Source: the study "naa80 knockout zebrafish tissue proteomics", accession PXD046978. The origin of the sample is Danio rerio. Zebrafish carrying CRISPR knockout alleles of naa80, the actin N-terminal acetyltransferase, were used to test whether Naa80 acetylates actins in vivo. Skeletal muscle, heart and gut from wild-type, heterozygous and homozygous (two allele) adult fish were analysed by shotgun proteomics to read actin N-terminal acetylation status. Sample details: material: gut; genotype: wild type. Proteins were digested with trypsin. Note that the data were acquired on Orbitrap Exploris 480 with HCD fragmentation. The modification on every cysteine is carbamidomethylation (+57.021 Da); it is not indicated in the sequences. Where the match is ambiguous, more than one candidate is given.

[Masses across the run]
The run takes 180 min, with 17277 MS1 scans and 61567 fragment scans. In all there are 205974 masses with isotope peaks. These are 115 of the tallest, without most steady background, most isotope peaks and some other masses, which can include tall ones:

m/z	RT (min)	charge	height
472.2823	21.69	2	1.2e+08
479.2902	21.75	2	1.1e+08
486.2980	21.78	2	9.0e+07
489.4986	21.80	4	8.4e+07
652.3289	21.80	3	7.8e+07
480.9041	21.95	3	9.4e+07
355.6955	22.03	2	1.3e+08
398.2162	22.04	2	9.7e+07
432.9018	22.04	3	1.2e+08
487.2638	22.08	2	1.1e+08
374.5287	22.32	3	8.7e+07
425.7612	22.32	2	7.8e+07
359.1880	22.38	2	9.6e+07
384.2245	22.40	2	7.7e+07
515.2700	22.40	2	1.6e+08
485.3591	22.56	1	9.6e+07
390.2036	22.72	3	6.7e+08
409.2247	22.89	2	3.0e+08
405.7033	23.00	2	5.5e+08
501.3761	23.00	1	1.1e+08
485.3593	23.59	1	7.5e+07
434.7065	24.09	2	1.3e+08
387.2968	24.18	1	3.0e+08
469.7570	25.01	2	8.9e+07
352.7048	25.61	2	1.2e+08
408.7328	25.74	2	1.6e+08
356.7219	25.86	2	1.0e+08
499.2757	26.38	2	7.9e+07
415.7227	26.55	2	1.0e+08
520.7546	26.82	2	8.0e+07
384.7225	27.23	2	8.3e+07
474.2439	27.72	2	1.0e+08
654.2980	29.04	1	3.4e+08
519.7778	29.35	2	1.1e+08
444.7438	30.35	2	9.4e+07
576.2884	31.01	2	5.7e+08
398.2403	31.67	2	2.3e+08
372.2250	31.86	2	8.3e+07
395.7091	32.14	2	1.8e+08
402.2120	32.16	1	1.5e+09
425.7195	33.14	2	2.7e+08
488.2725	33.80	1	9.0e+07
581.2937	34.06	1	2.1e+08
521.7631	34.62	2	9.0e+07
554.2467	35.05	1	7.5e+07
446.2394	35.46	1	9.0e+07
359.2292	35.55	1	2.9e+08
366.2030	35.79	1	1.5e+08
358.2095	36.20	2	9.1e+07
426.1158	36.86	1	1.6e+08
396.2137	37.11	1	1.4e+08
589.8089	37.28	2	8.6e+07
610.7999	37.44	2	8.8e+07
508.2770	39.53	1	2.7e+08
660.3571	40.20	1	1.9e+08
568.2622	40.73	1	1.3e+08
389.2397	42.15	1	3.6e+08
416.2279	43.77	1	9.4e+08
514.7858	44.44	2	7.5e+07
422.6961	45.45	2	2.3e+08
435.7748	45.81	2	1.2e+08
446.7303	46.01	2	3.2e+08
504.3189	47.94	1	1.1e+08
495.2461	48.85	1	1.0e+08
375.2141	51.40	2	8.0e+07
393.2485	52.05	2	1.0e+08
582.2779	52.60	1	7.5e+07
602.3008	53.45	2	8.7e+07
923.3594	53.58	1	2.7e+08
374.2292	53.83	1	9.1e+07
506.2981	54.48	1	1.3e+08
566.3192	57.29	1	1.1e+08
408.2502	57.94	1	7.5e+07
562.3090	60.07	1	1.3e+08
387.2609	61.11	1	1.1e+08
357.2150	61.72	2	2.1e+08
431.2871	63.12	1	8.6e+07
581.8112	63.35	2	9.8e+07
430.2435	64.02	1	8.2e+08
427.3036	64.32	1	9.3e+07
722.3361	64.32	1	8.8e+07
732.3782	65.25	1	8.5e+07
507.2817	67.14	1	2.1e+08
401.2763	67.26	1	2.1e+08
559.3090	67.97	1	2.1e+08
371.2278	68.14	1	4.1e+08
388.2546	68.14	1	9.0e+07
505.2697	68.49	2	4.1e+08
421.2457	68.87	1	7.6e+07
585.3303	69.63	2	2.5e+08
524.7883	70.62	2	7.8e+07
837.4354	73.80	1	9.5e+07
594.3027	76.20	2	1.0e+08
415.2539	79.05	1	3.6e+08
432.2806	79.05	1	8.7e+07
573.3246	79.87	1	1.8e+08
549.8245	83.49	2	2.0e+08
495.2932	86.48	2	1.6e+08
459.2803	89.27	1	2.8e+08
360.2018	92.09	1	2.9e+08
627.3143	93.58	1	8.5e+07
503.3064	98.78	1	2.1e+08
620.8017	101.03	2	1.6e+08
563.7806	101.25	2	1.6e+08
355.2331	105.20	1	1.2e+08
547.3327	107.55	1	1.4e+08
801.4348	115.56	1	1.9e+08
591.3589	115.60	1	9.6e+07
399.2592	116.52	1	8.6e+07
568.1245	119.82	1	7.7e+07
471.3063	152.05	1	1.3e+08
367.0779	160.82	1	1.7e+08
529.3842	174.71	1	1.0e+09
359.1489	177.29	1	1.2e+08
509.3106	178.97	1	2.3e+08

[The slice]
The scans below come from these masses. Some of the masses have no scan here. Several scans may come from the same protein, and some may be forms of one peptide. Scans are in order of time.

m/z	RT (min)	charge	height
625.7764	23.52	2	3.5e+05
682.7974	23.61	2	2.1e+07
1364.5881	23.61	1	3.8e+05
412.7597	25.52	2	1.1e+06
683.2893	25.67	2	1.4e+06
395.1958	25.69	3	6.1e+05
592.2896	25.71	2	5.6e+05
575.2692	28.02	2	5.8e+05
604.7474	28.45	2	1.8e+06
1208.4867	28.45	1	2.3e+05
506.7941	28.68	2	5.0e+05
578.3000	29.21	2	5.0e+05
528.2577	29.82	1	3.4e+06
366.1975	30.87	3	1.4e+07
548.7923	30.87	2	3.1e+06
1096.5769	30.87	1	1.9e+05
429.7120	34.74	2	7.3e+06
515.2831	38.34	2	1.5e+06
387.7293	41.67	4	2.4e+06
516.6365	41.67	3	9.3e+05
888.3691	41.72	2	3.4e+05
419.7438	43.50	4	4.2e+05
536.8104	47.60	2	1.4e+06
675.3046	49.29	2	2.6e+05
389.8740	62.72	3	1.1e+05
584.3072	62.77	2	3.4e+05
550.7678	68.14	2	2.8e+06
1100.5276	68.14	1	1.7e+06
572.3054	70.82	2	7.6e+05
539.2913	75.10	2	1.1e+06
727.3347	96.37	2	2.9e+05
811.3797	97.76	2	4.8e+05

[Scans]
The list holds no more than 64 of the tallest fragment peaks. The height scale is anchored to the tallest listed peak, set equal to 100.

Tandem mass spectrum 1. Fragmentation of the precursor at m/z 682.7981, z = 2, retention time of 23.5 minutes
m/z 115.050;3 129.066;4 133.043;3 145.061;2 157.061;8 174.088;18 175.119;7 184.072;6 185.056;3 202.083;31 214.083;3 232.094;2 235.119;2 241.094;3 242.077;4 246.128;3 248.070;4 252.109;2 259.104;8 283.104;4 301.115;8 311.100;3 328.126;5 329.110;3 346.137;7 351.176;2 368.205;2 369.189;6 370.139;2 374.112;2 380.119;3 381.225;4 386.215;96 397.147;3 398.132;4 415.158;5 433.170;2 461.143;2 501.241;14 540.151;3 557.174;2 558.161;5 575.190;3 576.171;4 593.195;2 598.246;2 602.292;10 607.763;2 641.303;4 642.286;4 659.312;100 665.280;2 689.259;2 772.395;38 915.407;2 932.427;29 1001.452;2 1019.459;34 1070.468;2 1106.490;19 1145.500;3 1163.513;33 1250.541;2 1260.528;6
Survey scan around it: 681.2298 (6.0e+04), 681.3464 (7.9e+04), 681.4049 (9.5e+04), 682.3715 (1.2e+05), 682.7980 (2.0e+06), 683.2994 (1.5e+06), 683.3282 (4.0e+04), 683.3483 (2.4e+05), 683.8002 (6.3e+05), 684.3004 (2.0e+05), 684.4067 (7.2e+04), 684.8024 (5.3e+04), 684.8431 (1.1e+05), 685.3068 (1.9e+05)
What each peak is: 133.043 -> imm C(cam); 145.061 -> internal SG; 174.088 -> a2; 175.119 -> y1; 184.072 -> b2-H2O; 185.056 -> b2-NH3; 202.083 -> b2; 214.083 -> internal SGS-H2O; 232.094 -> internal SGS; 241.094 -> b3-H2O; 242.077 -> b3-NH3; 248.070 -> internal SC; 259.104 -> b3; 328.126 -> b4-H2O; 329.110 -> b4-NH3; 346.137 -> b4; 368.205 -> y3-H2O; 369.189 -> y3-NH3; 386.215 -> y3; 415.158 -> b5-H2O; 433.170 -> b5; 501.241 -> y4; 575.190 -> b6-H2O; 576.171 -> b6-NH3; 593.195 -> b6; 602.292 -> y5; 641.303 -> y6-H2O; 642.286 -> y6-NH3; 659.312 -> y6; 689.259 -> b7-NH3; 772.395 -> y7; 915.407 -> y8-NH3; 932.427 -> y8; 1001.452 -> y9-H2O; 1019.459 -> y9; 1106.490 -> y10; 1145.500 -> y11-H2O; 1163.513 -> y11; 1250.541 -> y12
Suggested sequence: NSGSSCIGTDPNR
Chance of being right: 0.99
From: Carboxypeptidase B (cpb1, F1QJN9)

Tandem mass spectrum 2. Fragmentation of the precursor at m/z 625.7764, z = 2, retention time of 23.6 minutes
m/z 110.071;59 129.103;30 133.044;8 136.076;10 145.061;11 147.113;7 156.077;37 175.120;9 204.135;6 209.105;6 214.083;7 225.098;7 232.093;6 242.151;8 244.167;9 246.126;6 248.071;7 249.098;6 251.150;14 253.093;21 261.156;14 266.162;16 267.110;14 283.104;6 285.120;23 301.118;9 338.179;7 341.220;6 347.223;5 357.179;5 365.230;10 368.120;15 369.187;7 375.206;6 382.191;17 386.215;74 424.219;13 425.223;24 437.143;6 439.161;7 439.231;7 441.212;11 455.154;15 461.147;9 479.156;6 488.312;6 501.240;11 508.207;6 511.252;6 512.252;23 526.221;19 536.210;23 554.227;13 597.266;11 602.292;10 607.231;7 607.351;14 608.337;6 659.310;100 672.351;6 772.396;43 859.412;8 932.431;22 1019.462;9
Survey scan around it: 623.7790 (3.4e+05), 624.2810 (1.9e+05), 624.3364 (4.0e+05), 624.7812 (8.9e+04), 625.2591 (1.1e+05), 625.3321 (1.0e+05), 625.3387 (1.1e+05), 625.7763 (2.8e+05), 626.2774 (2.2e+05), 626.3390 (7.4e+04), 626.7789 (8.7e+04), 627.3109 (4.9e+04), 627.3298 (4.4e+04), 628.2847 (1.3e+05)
Relative to scan 1, this peptide measures about 114.04 Da lighter. Shared peaks include scan 1's y1, y3, y4, y5, y6, y7, y8 and y9. Moved by the same mass: scan 1's b3 to 145.061 (b2 here), b4 to 232.093 (b3 here), b6 to 479.156 (b5 here).
What each peak is: 133.044 -> imm C(cam); 145.061 -> b2; 175.120 -> y1; 214.083 -> b3-H2O; 232.093 -> b3; 301.118 -> b4-H2O; 369.187 -> y3-NH3; 386.215 -> y3; 461.147 -> b5-H2O; 479.156 -> b5; 501.240 -> y4; 602.292 -> y5; 659.310 -> y6; 772.396 -> y7; 932.431 -> y8; 1019.462 -> y9
Suggested sequence: SGSSCIGTDPNR
Chance of being right: 0.99
From: Carboxypeptidase B (cpb1, F1QJN9)

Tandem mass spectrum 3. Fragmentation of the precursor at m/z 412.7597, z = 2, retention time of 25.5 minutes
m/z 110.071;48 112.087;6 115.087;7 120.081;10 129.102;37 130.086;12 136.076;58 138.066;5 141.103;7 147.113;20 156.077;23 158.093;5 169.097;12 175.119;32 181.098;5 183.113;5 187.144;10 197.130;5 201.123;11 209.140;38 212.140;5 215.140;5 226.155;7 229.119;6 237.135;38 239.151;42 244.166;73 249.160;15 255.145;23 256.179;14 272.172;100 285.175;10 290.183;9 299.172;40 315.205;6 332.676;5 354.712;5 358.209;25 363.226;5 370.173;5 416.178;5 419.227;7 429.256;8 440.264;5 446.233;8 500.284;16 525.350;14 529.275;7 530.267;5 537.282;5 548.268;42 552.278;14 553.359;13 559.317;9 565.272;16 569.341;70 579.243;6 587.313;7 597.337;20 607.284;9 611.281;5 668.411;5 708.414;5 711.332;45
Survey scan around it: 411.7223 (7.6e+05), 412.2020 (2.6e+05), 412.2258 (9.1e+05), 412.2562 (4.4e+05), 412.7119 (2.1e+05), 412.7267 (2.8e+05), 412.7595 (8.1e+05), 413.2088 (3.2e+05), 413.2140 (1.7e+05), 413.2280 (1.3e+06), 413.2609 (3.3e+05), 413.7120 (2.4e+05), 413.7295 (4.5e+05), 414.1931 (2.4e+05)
What each peak is: 112.087 -> imm R-NH3; 158.093 -> y1-NH3; 175.119 -> y1; 239.151 -> b2-NH3; 255.145 -> y2-NH3; 256.179 -> b2; 272.172 -> y2; 285.175 -> y5^2; 354.712 -> y6-NH3^2; 363.226 -> y6^2; 440.264 -> b4; 569.341 -> y5; 708.414 -> y6-NH3
Suggested sequence: VRPSIPR
Chance of being right: 0.95
From: Flavin-containing monooxygenase (si:dkey-239i20.2, Q5TZD3)

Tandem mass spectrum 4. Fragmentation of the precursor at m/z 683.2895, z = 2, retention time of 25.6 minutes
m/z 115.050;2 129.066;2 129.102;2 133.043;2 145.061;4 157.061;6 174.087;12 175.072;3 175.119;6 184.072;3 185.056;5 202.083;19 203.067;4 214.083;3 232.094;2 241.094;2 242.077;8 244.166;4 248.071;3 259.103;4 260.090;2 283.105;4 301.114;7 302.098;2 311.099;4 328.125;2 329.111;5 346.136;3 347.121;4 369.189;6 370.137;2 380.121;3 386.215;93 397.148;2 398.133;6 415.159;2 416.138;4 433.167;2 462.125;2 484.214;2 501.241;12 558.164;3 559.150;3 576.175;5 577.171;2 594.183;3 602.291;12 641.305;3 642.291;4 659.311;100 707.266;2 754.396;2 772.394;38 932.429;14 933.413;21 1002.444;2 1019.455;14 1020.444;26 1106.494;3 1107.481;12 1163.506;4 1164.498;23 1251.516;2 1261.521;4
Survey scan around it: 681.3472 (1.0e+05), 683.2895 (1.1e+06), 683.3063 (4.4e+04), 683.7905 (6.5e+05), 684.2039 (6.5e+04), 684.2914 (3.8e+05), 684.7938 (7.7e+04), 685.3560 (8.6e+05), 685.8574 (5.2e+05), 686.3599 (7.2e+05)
What each peak is: none made
Suggested sequence: unassigned

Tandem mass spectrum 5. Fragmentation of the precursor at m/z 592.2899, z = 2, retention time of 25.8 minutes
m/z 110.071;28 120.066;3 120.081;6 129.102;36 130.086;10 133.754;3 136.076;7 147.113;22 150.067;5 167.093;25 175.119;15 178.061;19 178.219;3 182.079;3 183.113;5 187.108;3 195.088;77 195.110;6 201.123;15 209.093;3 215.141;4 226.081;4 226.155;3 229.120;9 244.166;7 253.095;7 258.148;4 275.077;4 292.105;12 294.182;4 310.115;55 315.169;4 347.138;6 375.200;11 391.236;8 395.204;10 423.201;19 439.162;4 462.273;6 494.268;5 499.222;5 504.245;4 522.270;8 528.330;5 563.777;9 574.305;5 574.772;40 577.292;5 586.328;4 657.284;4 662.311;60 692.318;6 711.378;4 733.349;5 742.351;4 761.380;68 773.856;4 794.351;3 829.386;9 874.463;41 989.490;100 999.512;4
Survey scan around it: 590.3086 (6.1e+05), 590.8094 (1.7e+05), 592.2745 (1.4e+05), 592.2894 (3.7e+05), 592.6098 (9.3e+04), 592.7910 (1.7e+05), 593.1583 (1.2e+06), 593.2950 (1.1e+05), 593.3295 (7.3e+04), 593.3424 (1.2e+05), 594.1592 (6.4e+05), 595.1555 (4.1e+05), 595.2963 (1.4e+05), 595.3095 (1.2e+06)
What each peak is: 110.071 -> imm H; 167.093 -> a2; 175.119 -> y1; 187.108 -> internal VS; 195.088 -> b2; 201.123 -> internal DI-CO; 229.120 -> internal DI; 253.095 -> internal HD; 258.148 -> internal VSA; 292.105 -> b3-H2O; 310.115 -> b3; 375.200 -> y3; 395.204 -> a4; 423.201 -> b4; 504.245 -> y4; 522.270 -> b5; 563.777 -> y10^2; 662.311 -> y6; 761.380 -> y7; 874.463 -> y8; 989.490 -> y9
Suggested sequence: GHDIVSAEAER
Chance of being right: 0.99
From: FinTRIM family, member 82 (ftr82, Q08CC1)

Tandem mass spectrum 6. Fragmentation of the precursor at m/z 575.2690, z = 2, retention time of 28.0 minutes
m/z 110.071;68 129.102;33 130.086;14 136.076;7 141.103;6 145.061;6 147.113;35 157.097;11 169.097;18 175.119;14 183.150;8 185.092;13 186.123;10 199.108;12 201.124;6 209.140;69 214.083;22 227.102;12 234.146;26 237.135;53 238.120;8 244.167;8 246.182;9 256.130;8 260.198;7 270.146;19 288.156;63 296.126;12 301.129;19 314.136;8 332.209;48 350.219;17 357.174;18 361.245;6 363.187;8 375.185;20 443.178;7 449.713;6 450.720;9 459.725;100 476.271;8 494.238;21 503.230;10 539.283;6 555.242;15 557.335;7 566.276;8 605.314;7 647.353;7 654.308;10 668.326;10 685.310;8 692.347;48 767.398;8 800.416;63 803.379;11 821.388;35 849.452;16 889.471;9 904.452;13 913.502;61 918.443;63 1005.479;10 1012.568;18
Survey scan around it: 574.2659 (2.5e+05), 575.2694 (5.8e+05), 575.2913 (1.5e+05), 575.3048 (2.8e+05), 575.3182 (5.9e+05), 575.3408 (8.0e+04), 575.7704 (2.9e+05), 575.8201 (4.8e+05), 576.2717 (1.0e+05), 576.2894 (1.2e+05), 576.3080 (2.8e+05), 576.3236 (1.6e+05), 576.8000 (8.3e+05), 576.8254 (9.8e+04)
What each peak is: 129.102 -> y1-H2O; 130.086 -> y1-NH3; 145.061 -> b2; 147.113 -> y1; 214.083 -> b3-H2O; 234.146 -> y2; 296.126 -> internal SPE-H2O; 314.136 -> internal SPE; 363.187 -> y3; 443.178 -> internal PESE; 450.720 -> y8-H2O^2; 459.725 -> y8^2; 476.271 -> y4; 494.238 -> y9-H2O^2; 605.314 -> y5; 692.347 -> y6; 803.379 -> y7-H2O; 821.388 -> y7; 918.443 -> y8; 1005.479 -> y9
Suggested sequence: GSSPESEIESK
Chance of being right: 0.99
From: Carboxypeptidase B (cpb1, F1QJN9)

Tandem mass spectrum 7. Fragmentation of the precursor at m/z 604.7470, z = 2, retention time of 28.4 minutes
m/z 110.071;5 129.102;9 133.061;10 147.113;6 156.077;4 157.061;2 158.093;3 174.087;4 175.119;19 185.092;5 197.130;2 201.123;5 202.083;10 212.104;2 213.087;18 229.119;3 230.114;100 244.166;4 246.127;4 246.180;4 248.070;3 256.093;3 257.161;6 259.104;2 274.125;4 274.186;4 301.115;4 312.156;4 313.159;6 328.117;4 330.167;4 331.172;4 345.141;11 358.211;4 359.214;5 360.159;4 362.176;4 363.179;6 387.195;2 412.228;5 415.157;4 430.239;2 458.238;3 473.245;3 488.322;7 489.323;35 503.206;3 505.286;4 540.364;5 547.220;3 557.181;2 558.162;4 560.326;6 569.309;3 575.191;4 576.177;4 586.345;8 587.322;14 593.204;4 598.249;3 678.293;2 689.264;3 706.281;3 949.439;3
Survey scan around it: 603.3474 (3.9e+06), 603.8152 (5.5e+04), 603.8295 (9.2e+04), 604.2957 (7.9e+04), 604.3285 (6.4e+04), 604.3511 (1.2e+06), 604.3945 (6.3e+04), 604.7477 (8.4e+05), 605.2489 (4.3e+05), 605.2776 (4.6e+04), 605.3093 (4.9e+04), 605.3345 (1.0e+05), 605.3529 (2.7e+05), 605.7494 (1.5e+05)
Compared with scan 1, the neutral mass is about 156.10 Da lighter. Shared peaks include that scan's b2, b3 and b6. Moved by the same mass: that scan's y3 to 230.114 (y2 here), y4 to 345.141 (y3 here), y6 to 503.206 (y5 here).
What each peak is: 133.061 -> y1; 174.087 -> a2; 202.083 -> b2; 212.104 -> y2-H2O; 213.087 -> y2-NH3; 230.114 -> y2; 248.070 -> internal SC; 259.104 -> b3; 328.117 -> y3-NH3; 345.141 -> y3; 415.157 -> b5-H2O; 503.206 -> y5; 575.191 -> b6-H2O; 576.177 -> b6-NH3; 593.204 -> b6; 678.293 -> a7; 689.264 -> b7-NH3; 706.281 -> b7
Suggested sequence: NSGSSCIGTDPN
Chance of being right: 0.99
From: Carboxypeptidase B (cpb1, F1QJN9)

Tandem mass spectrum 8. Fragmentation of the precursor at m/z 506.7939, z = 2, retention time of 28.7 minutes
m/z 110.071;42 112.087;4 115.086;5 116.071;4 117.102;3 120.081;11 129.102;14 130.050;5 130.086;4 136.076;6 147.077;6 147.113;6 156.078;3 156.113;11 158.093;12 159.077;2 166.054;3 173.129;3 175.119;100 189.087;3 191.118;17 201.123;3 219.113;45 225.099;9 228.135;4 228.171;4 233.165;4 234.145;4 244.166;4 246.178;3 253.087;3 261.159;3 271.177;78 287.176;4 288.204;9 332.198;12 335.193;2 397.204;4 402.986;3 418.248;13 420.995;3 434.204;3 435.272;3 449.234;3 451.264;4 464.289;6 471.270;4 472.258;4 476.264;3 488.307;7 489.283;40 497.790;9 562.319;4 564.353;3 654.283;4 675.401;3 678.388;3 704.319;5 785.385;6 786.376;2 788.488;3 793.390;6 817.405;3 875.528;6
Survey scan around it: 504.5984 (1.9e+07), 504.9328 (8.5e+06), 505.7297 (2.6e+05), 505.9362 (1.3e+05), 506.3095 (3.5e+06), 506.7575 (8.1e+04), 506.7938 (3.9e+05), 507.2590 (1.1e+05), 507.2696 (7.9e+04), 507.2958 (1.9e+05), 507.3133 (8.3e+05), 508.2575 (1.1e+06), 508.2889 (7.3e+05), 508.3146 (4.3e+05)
What each peak is: 110.071 -> imm H; 129.102 -> y1-H2O; 130.086 -> y1-NH3; 147.113 -> y1; 225.099 -> b2; 234.145 -> y2; 335.193 -> y3; 449.234 -> y4; 451.264 -> b4; 497.790 -> p-H2O^2; 562.319 -> y5; 564.353 -> b5; 675.401 -> y6; 678.388 -> b6; 788.488 -> y7; 875.528 -> y8
Suggested sequence: HSLIINTSK
Chance of being right: 0.98
From: Flavin-containing monooxygenase (si:dkey-239i20.2, Q5TZD3)

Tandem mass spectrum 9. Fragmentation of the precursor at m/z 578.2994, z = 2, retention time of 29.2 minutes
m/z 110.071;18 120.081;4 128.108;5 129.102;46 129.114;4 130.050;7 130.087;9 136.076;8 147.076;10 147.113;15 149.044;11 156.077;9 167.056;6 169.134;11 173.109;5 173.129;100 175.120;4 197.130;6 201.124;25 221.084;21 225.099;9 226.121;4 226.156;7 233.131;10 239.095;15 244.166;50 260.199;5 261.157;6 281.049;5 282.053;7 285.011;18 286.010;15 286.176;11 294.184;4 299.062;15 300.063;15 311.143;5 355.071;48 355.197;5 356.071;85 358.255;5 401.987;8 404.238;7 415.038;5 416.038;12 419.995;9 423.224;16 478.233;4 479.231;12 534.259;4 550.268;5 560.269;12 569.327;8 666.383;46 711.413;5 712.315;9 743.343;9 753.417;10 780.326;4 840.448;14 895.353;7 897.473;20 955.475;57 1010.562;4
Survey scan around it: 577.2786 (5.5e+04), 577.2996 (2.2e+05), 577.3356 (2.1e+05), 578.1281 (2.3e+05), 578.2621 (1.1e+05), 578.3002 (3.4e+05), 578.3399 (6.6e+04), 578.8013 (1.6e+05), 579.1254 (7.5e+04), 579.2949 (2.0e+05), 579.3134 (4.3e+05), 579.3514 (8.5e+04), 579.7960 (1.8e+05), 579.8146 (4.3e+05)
What each peak is: 129.102 -> y1-H2O; 130.087 -> y1-NH3; 147.113 -> y1; 173.129 -> a2; 201.124 -> b2; 226.156 -> y2-H2O; 244.166 -> y2; 294.184 -> internal PPV; 355.197 -> y3-H2O; 423.224 -> internal PPVE; 569.327 -> y5; 666.383 -> y6; 753.417 -> y7; 840.448 -> y8; 955.475 -> y9
Suggested sequence: TVDSSPPVEPK
Chance of being right: 0.99
From: FinTRIM family, member 82 (ftr82, Q08CC1)

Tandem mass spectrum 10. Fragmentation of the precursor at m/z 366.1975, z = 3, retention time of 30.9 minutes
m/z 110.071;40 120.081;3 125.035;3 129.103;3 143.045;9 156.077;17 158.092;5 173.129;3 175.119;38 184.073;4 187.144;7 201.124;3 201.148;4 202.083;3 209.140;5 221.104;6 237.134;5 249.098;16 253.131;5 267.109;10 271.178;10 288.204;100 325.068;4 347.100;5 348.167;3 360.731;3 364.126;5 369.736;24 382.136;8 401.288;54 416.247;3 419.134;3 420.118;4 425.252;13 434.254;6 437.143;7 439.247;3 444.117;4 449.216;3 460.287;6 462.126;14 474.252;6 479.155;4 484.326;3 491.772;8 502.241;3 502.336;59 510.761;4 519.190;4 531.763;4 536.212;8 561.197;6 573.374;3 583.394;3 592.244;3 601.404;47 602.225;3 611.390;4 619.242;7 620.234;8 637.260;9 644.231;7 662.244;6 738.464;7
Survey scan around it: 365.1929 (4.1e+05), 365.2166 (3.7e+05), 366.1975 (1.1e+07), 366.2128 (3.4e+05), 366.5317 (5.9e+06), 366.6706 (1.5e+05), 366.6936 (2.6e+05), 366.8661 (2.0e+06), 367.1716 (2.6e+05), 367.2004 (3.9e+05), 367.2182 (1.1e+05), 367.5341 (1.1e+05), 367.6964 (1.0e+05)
What each peak is: 110.071 -> imm H; 158.092 -> y1-NH3; 173.129 -> internal VT-CO; 175.119 -> y1; 201.124 -> internal VT; 201.148 -> y3^2; 202.083 -> a2; 209.140 -> internal HV-CO; 237.134 -> internal HV; 249.098 -> internal EH-H2O; 267.109 -> internal EH; 271.178 -> y2-NH3; 288.204 -> y2; 360.731 -> y6-H2O^2; 364.126 -> internal DEH-H2O; 369.736 -> y6^2; 382.136 -> internal DEH; 401.288 -> y3; 425.252 -> y7-H2O^2; 434.254 -> y7^2; 479.155 -> b4-NH3; 484.326 -> y4-H2O; 491.772 -> y8^2; 502.336 -> y4; 583.394 -> y5-H2O; 601.404 -> y5; 738.464 -> y6
Suggested sequence: NDEHVTIIR
Chance of being right: 0.99
From: Carboxypeptidase B (cpb1, F1QJN9)

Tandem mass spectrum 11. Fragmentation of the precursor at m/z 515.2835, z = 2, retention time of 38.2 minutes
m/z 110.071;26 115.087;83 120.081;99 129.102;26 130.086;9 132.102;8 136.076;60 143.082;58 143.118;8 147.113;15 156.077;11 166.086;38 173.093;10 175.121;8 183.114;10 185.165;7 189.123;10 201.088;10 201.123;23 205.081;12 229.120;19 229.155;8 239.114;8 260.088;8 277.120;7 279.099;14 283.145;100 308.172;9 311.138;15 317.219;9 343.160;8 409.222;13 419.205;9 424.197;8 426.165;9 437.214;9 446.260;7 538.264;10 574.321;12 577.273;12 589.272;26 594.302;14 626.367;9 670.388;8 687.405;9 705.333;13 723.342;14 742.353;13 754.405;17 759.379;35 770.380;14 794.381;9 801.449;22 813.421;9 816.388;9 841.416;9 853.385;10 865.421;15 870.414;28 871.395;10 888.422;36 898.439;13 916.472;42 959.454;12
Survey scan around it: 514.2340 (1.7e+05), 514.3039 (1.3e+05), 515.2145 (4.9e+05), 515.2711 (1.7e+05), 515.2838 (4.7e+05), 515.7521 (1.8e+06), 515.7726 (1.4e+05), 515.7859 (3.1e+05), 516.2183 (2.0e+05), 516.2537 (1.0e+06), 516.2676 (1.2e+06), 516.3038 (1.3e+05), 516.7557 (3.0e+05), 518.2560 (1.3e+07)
What each peak is: 129.102 -> y1-H2O; 130.086 -> y1-NH3; 147.113 -> y1; 201.123 -> a2; 229.120 -> b2; 229.155 -> y2-NH3; 317.219 -> y3; 343.160 -> b3; 446.260 -> y4; 574.321 -> y5; 687.405 -> y6; 801.449 -> y7; 916.472 -> y8
Suggested sequence: IDNLQEAVK
Chance of being right: 0.99
From: Carboxypeptidase B (cpb1, F1QJN9)

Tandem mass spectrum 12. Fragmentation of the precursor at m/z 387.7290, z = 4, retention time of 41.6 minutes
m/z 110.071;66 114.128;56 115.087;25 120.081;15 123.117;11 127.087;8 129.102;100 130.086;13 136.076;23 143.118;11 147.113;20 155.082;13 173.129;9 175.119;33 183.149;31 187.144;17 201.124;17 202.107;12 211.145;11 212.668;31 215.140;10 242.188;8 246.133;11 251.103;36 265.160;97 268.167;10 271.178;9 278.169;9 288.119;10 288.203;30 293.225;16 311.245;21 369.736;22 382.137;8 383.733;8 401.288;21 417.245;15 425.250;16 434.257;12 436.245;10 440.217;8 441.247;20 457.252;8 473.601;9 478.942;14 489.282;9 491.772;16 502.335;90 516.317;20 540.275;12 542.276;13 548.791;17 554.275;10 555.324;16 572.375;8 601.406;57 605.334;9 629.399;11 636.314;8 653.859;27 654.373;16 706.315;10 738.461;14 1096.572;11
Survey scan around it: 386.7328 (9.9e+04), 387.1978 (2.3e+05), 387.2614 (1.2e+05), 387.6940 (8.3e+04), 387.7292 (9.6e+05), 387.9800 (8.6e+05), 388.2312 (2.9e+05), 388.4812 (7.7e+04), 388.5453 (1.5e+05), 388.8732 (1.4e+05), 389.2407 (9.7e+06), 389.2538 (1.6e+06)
Compared with scan 10, this peptide measures about 451.32 Da heavier. The peaks in common include that scan's y2, y3, y4, y5, y6, y6^2, y7^2 and y8^2.
What each peak is: 110.071 -> imm H; 175.119 -> y1; 242.188 -> b2; 271.178 -> y2-NH3; 288.203 -> y2; 311.245 -> a3; 369.736 -> y6^2; 382.137 -> internal DEH; 401.288 -> y3; 425.250 -> y7-H2O^2; 434.257 -> y7^2; 436.245 -> y11^3; 440.217 -> internal PIND; 478.942 -> y12^3; 491.772 -> y8^2; 502.335 -> y4; 540.275 -> y9-NH3^2; 548.791 -> y9^2; 601.406 -> y5; 605.334 -> y10^2; 653.859 -> y11^2; 706.315 -> internal PINDEH; 738.461 -> y6; 1096.572 -> y9
Suggested sequence: LKPINDEHVTIIR
Chance of being right: 0.99
From: Carboxypeptidase B (cpb1, F1QJN9)

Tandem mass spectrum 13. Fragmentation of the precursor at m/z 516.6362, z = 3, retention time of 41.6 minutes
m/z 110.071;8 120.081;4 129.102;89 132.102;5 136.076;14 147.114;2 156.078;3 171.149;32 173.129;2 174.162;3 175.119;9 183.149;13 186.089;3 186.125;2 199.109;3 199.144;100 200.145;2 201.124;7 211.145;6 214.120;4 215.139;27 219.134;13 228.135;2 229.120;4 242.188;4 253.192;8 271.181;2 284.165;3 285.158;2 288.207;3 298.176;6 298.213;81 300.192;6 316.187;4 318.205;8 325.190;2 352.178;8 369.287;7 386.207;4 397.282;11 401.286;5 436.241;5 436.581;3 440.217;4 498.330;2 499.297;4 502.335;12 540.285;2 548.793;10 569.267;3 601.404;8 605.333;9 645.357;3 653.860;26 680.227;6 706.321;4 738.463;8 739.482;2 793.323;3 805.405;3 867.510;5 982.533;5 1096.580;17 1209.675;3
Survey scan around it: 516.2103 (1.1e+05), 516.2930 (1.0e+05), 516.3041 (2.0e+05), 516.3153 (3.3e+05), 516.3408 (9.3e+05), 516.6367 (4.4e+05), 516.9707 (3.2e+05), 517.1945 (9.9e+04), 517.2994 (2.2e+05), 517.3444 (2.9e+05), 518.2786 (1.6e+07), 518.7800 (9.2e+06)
The same neutral mass as scan 12, at another charge and at about the same time. Shared peaks include scan 12's y4, y5, y6, y9, y9^2, y10^2, y11^2 and y11^3.
What each peak is: 110.071 -> imm H; 175.119 -> y1; 242.188 -> b2; 271.181 -> y2-NH3; 288.207 -> y2; 325.190 -> internal PIN; 401.286 -> y3; 436.241 -> y11^3; 440.217 -> internal PIND; 502.335 -> y4; 540.285 -> y9-NH3^2; 548.793 -> y9^2; 601.404 -> y5; 605.333 -> y10^2; 653.860 -> y11^2; 706.321 -> internal PINDEH; 738.463 -> y6; 867.510 -> y7; 982.533 -> y8; 1096.580 -> y9; 1209.675 -> y10
Suggested sequence: LKPINDEHVTIIR
Chance of being right: 0.99
From: Carboxypeptidase B (cpb1, F1QJN9)

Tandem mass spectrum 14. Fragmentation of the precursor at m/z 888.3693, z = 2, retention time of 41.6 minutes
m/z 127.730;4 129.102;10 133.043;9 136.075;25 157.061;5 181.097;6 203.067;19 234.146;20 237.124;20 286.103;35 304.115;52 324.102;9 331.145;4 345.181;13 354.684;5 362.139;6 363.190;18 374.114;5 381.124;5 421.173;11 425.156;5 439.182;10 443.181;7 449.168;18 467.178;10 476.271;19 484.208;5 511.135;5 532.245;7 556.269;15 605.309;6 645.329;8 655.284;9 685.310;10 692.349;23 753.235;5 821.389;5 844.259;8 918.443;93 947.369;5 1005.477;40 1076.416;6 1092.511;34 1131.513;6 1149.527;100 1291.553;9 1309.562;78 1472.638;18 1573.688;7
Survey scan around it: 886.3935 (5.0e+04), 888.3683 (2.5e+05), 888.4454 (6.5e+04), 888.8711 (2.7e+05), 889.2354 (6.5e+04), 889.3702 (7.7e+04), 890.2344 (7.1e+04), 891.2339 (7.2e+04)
Compared with scan 6, the neutral mass is about 626.20 Da heavier. The peaks in common include scan 6's y2, y3, y4, y6, y7, y8 and y9.
What each peak is: 129.102 -> y1-H2O; 133.043 -> imm C(cam); 136.075 -> imm Y; 203.067 -> b2; 234.146 -> y2; 286.103 -> b3-H2O; 304.115 -> b3; 324.102 -> internal YC; 345.181 -> y3-H2O; 363.190 -> y3; 381.124 -> internal YCG; 439.182 -> a4; 443.181 -> internal PESE; 449.168 -> b4-H2O; 467.178 -> b4; 476.271 -> y4; 655.284 -> y12^2; 685.310 -> internal PESEIE; 692.349 -> y6; 821.389 -> y7; 918.443 -> y8; 1005.477 -> y9; 1092.511 -> y10; 1131.513 -> y11-H2O; 1149.527 -> y11; 1291.553 -> y12-H2O; 1309.562 -> y12; 1472.638 -> y13
Suggested sequence: SDTYCGSSPESEIESK
Chance of being right: 0.99
From: Carboxypeptidase B (cpb1, F1QJN9)

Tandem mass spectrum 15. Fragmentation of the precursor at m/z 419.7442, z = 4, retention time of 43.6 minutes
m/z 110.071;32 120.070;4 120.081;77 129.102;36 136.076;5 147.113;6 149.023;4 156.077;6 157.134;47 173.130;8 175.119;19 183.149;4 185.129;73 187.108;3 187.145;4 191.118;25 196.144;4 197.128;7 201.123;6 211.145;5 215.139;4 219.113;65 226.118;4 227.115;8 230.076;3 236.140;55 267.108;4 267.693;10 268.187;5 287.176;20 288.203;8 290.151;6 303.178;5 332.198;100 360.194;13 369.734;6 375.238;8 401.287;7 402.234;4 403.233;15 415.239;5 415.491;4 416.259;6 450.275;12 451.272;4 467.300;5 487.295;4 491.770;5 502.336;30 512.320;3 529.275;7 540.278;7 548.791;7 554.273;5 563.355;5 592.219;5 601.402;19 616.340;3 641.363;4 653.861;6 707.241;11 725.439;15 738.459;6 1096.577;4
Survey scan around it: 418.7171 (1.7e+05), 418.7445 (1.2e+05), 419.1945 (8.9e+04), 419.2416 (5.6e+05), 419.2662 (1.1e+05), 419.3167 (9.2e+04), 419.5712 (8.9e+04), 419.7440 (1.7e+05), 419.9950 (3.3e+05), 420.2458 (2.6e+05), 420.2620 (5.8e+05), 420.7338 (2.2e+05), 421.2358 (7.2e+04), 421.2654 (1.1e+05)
Against scan 12, the neutral mass is about 128.06 Da heavier. Recurring here: that scan's y4, y5, y6, y6^2, y8^2, y9, y9^2 and y11^2.
What each peak is: 110.071 -> imm H; 175.119 -> y1; 288.203 -> y2; 369.734 -> y6^2; 401.287 -> y3; 415.239 -> p-H2O^4; 415.491 -> p-NH3^4; 450.275 -> b4-NH3; 467.300 -> b4; 491.770 -> y8^2; 502.336 -> y4; 529.275 -> b9-H2O^2; 540.278 -> y9-NH3^2; 548.791 -> y9^2; 563.355 -> b5-NH3; 601.402 -> y5; 653.861 -> y11^2; 738.459 -> y6; 1096.577 -> y9
Suggested sequence: QLKPINDEHVTIIR
Chance of being right: 0.99
From: Carboxypeptidase B (cpb1, F1QJN9)

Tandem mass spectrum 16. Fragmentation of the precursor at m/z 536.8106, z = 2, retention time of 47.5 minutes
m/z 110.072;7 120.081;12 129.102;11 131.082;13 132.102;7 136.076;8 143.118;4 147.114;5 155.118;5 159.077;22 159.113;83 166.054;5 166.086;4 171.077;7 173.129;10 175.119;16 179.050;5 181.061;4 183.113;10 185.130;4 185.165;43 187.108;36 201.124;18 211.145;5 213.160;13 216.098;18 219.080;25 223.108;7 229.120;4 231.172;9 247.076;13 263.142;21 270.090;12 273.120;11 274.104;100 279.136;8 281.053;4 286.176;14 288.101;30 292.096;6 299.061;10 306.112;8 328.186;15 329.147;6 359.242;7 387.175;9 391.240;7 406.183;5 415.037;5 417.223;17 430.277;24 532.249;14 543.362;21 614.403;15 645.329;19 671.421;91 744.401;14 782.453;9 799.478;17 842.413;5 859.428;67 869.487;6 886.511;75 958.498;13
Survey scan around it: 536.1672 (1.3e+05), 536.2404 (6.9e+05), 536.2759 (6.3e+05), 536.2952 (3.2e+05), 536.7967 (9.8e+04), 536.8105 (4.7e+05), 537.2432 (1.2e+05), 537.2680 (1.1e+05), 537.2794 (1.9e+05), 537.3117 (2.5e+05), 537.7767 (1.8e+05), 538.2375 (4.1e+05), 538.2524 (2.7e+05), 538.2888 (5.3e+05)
What each peak is: 159.113 -> a2; 175.119 -> y1; 187.108 -> b2; 273.120 -> internal SQG; 359.242 -> y3; 430.277 -> y4; 543.362 -> y5; 614.403 -> y6; 671.421 -> y7; 782.453 -> y8-NH3; 799.478 -> y8; 869.487 -> y9-NH3; 886.511 -> y9
Suggested sequence: SVSQGAIAALR
Chance of being right: 0.99
From: Carboxypeptidase B (cpb1, F1QJN9)

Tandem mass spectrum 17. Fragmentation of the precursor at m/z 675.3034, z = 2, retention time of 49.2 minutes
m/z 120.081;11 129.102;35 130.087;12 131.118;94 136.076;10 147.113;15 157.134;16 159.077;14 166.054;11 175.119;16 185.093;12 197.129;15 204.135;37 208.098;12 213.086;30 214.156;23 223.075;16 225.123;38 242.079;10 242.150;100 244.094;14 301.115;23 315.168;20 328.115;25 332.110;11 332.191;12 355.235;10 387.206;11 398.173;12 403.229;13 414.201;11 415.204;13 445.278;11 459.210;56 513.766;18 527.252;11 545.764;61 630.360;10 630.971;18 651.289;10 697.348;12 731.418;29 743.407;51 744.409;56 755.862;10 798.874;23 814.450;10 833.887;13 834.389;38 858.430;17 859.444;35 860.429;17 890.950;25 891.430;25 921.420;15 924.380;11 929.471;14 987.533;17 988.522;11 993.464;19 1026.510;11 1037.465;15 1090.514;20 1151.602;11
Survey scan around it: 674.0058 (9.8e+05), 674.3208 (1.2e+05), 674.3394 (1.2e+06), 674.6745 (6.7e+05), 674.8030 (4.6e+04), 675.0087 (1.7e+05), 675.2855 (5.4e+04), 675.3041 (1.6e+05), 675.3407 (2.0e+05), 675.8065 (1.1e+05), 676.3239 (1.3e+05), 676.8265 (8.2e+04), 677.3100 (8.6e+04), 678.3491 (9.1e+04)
What each peak is: 175.119 -> y1; 242.079 -> b3-H2O; 403.229 -> y3; 513.766 -> y9-CH4SO^2; 545.764 -> y9^2; 630.360 -> y5; 731.418 -> y6; 860.429 -> y7-H2O; 929.471 -> y8-CH4SO; 993.464 -> y8; 1090.514 -> y9
Suggested sequence: GSDPDM[+15.9949]TNLLDR
Chance of being right: 0.75
From: Carboxypeptidase B (cpb1, F1QJN9), if the peptide is right

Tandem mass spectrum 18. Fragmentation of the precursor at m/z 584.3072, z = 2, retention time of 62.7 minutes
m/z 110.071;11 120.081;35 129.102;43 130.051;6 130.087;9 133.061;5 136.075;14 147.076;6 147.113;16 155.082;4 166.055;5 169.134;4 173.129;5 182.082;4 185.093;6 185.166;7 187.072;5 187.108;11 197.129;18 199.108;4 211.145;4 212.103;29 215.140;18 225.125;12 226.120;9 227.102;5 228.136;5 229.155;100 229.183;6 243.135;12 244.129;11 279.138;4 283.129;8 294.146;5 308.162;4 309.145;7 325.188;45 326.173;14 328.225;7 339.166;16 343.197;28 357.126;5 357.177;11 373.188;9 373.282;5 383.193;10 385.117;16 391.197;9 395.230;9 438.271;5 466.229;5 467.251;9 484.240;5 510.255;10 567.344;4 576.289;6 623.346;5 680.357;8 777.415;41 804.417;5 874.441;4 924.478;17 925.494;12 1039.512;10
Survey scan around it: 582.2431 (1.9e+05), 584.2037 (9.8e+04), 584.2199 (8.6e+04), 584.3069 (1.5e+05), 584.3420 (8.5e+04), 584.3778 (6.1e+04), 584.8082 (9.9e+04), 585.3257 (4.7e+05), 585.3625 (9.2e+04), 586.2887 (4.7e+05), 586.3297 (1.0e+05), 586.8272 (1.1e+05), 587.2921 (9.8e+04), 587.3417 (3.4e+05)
What each peak is: 120.081 -> imm F; 129.102 -> y1-H2O; 130.087 -> y1-NH3; 147.113 -> y1; 226.120 -> b2-H2O; 227.102 -> b2-NH3; 244.129 -> b2; 373.188 -> b3-H2O; 383.193 -> internal PGID; 391.197 -> b3; 395.230 -> y3; 484.240 -> internal PGIDT; 510.255 -> y4; 623.346 -> y5; 680.357 -> y6; 777.415 -> y7; 874.441 -> b8; 924.478 -> y8; 1039.512 -> y9
Suggested sequence: KDFPGIDTFK
Chance of being right: 0.99
From: Flavin-containing monooxygenase (si:dkey-239i20.2, Q5TZD3)

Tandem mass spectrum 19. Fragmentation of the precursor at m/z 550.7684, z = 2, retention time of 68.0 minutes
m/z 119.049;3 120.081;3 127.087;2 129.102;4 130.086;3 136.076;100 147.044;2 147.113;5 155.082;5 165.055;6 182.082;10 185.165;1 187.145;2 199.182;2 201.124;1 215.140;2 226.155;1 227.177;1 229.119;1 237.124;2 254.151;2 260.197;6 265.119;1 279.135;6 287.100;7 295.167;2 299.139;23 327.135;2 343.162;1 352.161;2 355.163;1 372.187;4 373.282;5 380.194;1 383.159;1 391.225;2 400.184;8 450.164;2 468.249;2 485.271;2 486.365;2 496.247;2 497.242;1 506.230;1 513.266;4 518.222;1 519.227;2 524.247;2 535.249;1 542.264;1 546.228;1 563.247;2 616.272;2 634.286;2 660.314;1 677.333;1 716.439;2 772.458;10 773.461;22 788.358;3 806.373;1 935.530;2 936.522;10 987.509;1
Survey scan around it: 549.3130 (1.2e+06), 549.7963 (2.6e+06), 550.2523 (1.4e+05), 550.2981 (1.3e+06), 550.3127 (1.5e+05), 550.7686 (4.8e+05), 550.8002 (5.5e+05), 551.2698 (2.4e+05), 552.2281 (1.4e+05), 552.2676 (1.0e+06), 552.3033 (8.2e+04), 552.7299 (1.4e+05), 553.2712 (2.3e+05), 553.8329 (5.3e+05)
What each peak is: 127.087 -> internal GP-CO; 136.076 -> imm Y; 155.082 -> internal GP; 182.082 -> y1; 187.145 -> internal TI-CO; 215.140 -> internal TI; 237.124 -> a2; 265.119 -> b2; 295.167 -> y2; 343.162 -> internal TSGP; 506.230 -> b5; 563.247 -> b6; 616.272 -> b7-H2O; 634.286 -> b7; 788.358 -> b9-H2O; 806.373 -> b9
Suggested sequence: YTSGPGAATIY
Chance of being right: 0.85
From: Carboxypeptidase B (cpb1, F1QJN9)

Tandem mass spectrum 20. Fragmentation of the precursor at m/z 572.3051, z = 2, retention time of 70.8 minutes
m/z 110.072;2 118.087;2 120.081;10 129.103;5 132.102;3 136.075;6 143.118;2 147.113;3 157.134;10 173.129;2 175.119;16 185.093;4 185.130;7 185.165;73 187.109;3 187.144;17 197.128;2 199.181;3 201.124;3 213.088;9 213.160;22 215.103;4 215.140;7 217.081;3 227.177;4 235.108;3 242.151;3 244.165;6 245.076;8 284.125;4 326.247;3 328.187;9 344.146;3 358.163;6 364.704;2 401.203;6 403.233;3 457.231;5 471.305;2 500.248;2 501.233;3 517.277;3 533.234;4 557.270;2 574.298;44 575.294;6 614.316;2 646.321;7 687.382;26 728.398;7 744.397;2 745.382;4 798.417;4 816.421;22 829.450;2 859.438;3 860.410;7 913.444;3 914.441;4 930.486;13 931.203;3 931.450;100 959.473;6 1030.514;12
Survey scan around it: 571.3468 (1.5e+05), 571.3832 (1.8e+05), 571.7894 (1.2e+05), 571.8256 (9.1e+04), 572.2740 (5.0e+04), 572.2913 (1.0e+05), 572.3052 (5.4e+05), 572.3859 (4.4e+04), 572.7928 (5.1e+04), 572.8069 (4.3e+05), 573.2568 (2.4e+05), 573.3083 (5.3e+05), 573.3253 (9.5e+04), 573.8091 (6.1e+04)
What each peak is: 175.119 -> y1; 185.165 -> a2; 187.109 -> internal VD-CO; 213.160 -> b2; 215.103 -> internal VD; 217.081 -> internal DE-CO; 245.076 -> internal DE; 328.187 -> b3; 344.146 -> internal VDE; 358.163 -> internal DEL; 403.233 -> y3; 457.231 -> b4; 500.248 -> y4-NH3; 517.277 -> y4; 557.270 -> y5-NH3; 574.298 -> y5; 687.382 -> y6; 798.417 -> y7-H2O; 816.421 -> y7; 913.444 -> y8-H2O; 931.450 -> y8; 1030.514 -> y9
Suggested sequence: LVDELGNLDR
Chance of being right: 0.99
From: FinTRIM family, member 82 (ftr82, Q08CC1)

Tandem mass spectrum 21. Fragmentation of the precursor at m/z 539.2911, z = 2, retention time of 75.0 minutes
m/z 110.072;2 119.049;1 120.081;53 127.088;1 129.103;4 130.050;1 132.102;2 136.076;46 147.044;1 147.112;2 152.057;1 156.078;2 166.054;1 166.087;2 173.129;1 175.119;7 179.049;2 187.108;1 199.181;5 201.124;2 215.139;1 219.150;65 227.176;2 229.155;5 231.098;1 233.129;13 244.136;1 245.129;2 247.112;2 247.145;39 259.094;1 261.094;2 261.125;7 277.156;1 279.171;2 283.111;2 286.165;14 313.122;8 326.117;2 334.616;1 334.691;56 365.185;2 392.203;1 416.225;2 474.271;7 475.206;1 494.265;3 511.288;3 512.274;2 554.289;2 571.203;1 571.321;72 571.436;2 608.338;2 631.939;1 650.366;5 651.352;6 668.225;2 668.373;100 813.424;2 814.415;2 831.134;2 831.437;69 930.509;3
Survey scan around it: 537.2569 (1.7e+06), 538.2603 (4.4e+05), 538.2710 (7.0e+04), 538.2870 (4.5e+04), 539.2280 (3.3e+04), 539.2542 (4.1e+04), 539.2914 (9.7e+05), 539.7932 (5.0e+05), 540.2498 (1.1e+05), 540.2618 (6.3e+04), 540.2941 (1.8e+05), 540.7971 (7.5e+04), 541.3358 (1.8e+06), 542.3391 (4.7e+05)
What each peak is: 120.081 -> imm F; 136.076 -> imm Y; 175.119 -> y1; 219.150 -> a2; 233.129 -> internal YP-CO; 247.145 -> b2; 261.125 -> internal YP; 277.156 -> y5-H2O^2; 286.165 -> y5^2; 334.691 -> y6^2; 392.203 -> b3-H2O; 416.225 -> y7^2; 474.271 -> y4; 494.265 -> internal PPGLE; 554.289 -> y5-NH3; 571.321 -> y5; 650.366 -> y6-H2O; 651.352 -> y6-NH3; 668.373 -> y6; 813.424 -> y7-H2O; 814.415 -> y7-NH3; 831.437 -> y7; 930.509 -> y8
Suggested sequence: FVYPPGLER
Chance of being right: 0.99
From: Flavin-containing monooxygenase (si:dkey-239i20.2, Q5TZD3)

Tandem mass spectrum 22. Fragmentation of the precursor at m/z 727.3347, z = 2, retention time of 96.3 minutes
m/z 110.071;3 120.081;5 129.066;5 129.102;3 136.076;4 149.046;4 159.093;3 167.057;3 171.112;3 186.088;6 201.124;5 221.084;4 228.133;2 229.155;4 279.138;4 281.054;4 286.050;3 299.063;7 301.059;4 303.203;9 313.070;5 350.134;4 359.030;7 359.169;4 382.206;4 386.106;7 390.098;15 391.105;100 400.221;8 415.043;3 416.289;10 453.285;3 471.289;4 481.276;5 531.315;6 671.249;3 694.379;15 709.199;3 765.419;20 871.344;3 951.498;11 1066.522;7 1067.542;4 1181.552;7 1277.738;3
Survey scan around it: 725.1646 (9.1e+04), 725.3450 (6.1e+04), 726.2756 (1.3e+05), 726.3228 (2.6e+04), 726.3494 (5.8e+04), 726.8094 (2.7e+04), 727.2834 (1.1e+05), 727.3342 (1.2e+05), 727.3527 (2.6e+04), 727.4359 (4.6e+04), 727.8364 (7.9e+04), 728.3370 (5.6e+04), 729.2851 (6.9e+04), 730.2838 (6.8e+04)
What each peak is: 129.066 -> b2; 129.102 -> y1-H2O; 136.076 -> imm Y; 159.093 -> imm W; 186.088 -> b3; 229.155 -> y2-NH3; 303.203 -> y3; 350.134 -> internal AYD; 416.289 -> y4; 531.315 -> y5; 671.249 -> b7-H2O; 694.379 -> y6; 765.419 -> y7; 951.498 -> y8; 1066.522 -> y9; 1181.552 -> y10
Suggested sequence: AGGSDDWAYDLGVK
Chance of being right: 0.99
From: Carboxypeptidase B (cpb1, F1QJN9)

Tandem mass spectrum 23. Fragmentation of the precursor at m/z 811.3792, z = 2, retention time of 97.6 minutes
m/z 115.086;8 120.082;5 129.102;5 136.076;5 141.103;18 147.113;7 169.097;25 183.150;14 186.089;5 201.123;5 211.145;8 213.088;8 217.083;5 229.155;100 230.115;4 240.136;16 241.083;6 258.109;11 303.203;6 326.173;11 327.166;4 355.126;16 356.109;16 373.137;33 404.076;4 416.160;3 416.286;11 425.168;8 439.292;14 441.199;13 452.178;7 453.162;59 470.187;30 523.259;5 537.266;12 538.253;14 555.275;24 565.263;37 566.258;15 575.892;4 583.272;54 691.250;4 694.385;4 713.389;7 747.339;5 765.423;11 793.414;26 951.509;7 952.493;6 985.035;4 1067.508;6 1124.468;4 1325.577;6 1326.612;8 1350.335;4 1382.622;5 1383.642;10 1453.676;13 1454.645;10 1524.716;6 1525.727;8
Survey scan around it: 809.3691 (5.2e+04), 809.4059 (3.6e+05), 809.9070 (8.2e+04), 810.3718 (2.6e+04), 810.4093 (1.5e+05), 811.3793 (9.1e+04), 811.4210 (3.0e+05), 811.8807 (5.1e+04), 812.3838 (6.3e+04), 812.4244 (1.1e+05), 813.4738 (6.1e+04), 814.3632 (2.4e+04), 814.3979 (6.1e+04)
Relative to scan 22, this peptide measures about 168.09 Da heavier. Shared peaks include that scan's y3, y4, y6, y7 and y8.
What each peak is: 129.102 -> y1-H2O; 136.076 -> imm Y; 141.103 -> a2; 147.113 -> y1; 169.097 -> b2; 186.089 -> internal AGG; 229.155 -> y2-NH3; 240.136 -> b3; 303.203 -> y3; 416.286 -> y4; 694.385 -> y6; 765.423 -> y7; 951.509 -> y8; 1325.577 -> y12; 1382.622 -> y13; 1453.676 -> y14; 1524.716 -> y15; 1525.727 -> y15 13C
Suggested sequence: PAAGGSDDWAYDLGVK
Chance of being right: 0.99
From: Carboxypeptidase B (cpb1, F1QJN9)

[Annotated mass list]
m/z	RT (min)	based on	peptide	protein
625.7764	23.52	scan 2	SGSSCIGTDPNR	cpb1
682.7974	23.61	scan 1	NSGSSCIGTDPNR	cpb1
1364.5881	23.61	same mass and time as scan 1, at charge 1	NSGSSCIGTDPNR	cpb1
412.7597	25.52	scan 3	VRPSIPR	si:dkey-239i20.2
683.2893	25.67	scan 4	unlabelled	-
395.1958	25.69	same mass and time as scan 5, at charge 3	GHDIVSAEAER	ftr82
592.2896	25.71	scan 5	GHDIVSAEAER	ftr82
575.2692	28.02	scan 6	GSSPESEIESK	cpb1
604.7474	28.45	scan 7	NSGSSCIGTDPN	cpb1
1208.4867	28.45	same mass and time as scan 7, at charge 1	NSGSSCIGTDPN	cpb1
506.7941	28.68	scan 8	HSLIINTSK	si:dkey-239i20.2
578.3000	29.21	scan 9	TVDSSPPVEPK	ftr82
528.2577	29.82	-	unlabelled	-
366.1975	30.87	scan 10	NDEHVTIIR	cpb1
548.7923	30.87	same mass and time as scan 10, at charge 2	NDEHVTIIR	cpb1
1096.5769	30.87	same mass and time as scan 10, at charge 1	NDEHVTIIR	cpb1
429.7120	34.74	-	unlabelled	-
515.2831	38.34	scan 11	IDNLQEAVK	cpb1
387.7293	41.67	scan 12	LKPINDEHVTIIR	cpb1
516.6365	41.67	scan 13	LKPINDEHVTIIR	cpb1
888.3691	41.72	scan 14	SDTYCGSSPESEIESK	cpb1
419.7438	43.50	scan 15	QLKPINDEHVTIIR	cpb1
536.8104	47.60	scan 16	SVSQGAIAALR	cpb1
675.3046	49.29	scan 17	GSDPDM[+15.9949]TNLLDR (uncertain)	cpb1, if the peptide is right
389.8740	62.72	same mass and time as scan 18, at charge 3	KDFPGIDTFK	si:dkey-239i20.2
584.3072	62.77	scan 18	KDFPGIDTFK	si:dkey-239i20.2
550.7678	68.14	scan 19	YTSGPGAATIY	cpb1
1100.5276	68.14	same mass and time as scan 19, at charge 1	YTSGPGAATIY	cpb1
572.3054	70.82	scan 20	LVDELGNLDR	ftr82
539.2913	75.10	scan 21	FVYPPGLER	si:dkey-239i20.2
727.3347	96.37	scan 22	AGGSDDWAYDLGVK	cpb1
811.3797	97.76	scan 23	PAAGGSDDWAYDLGVK	cpb1

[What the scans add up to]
- Scans 1, 2, 6, 7, 10, 11, 12, 13, 14, 15, 16, 19, 22 and 23: 13 peptides of Carboxypeptidase B (cpb1, F1QJN9). These scans cover residues 27-40, 92-100, 239-251, 268-283, 328-338 and 345-371 of its 416 residues. Scan 17 may belong here too.
- Scans 3, 8, 18 and 21: 4 peptides of Flavin-containing monooxygenase (si:dkey-239i20.2, Q5TZD3). These scans cover residues 56-64, 159-168, 356-364 and 446-452 of its 562 residues.
- Scans 5, 9 and 20: 3 peptides of FinTRIM family, member 82 (ftr82, Q08CC1). These scans cover residues 140-149, 181-191 and 383-393 of its 573 residues.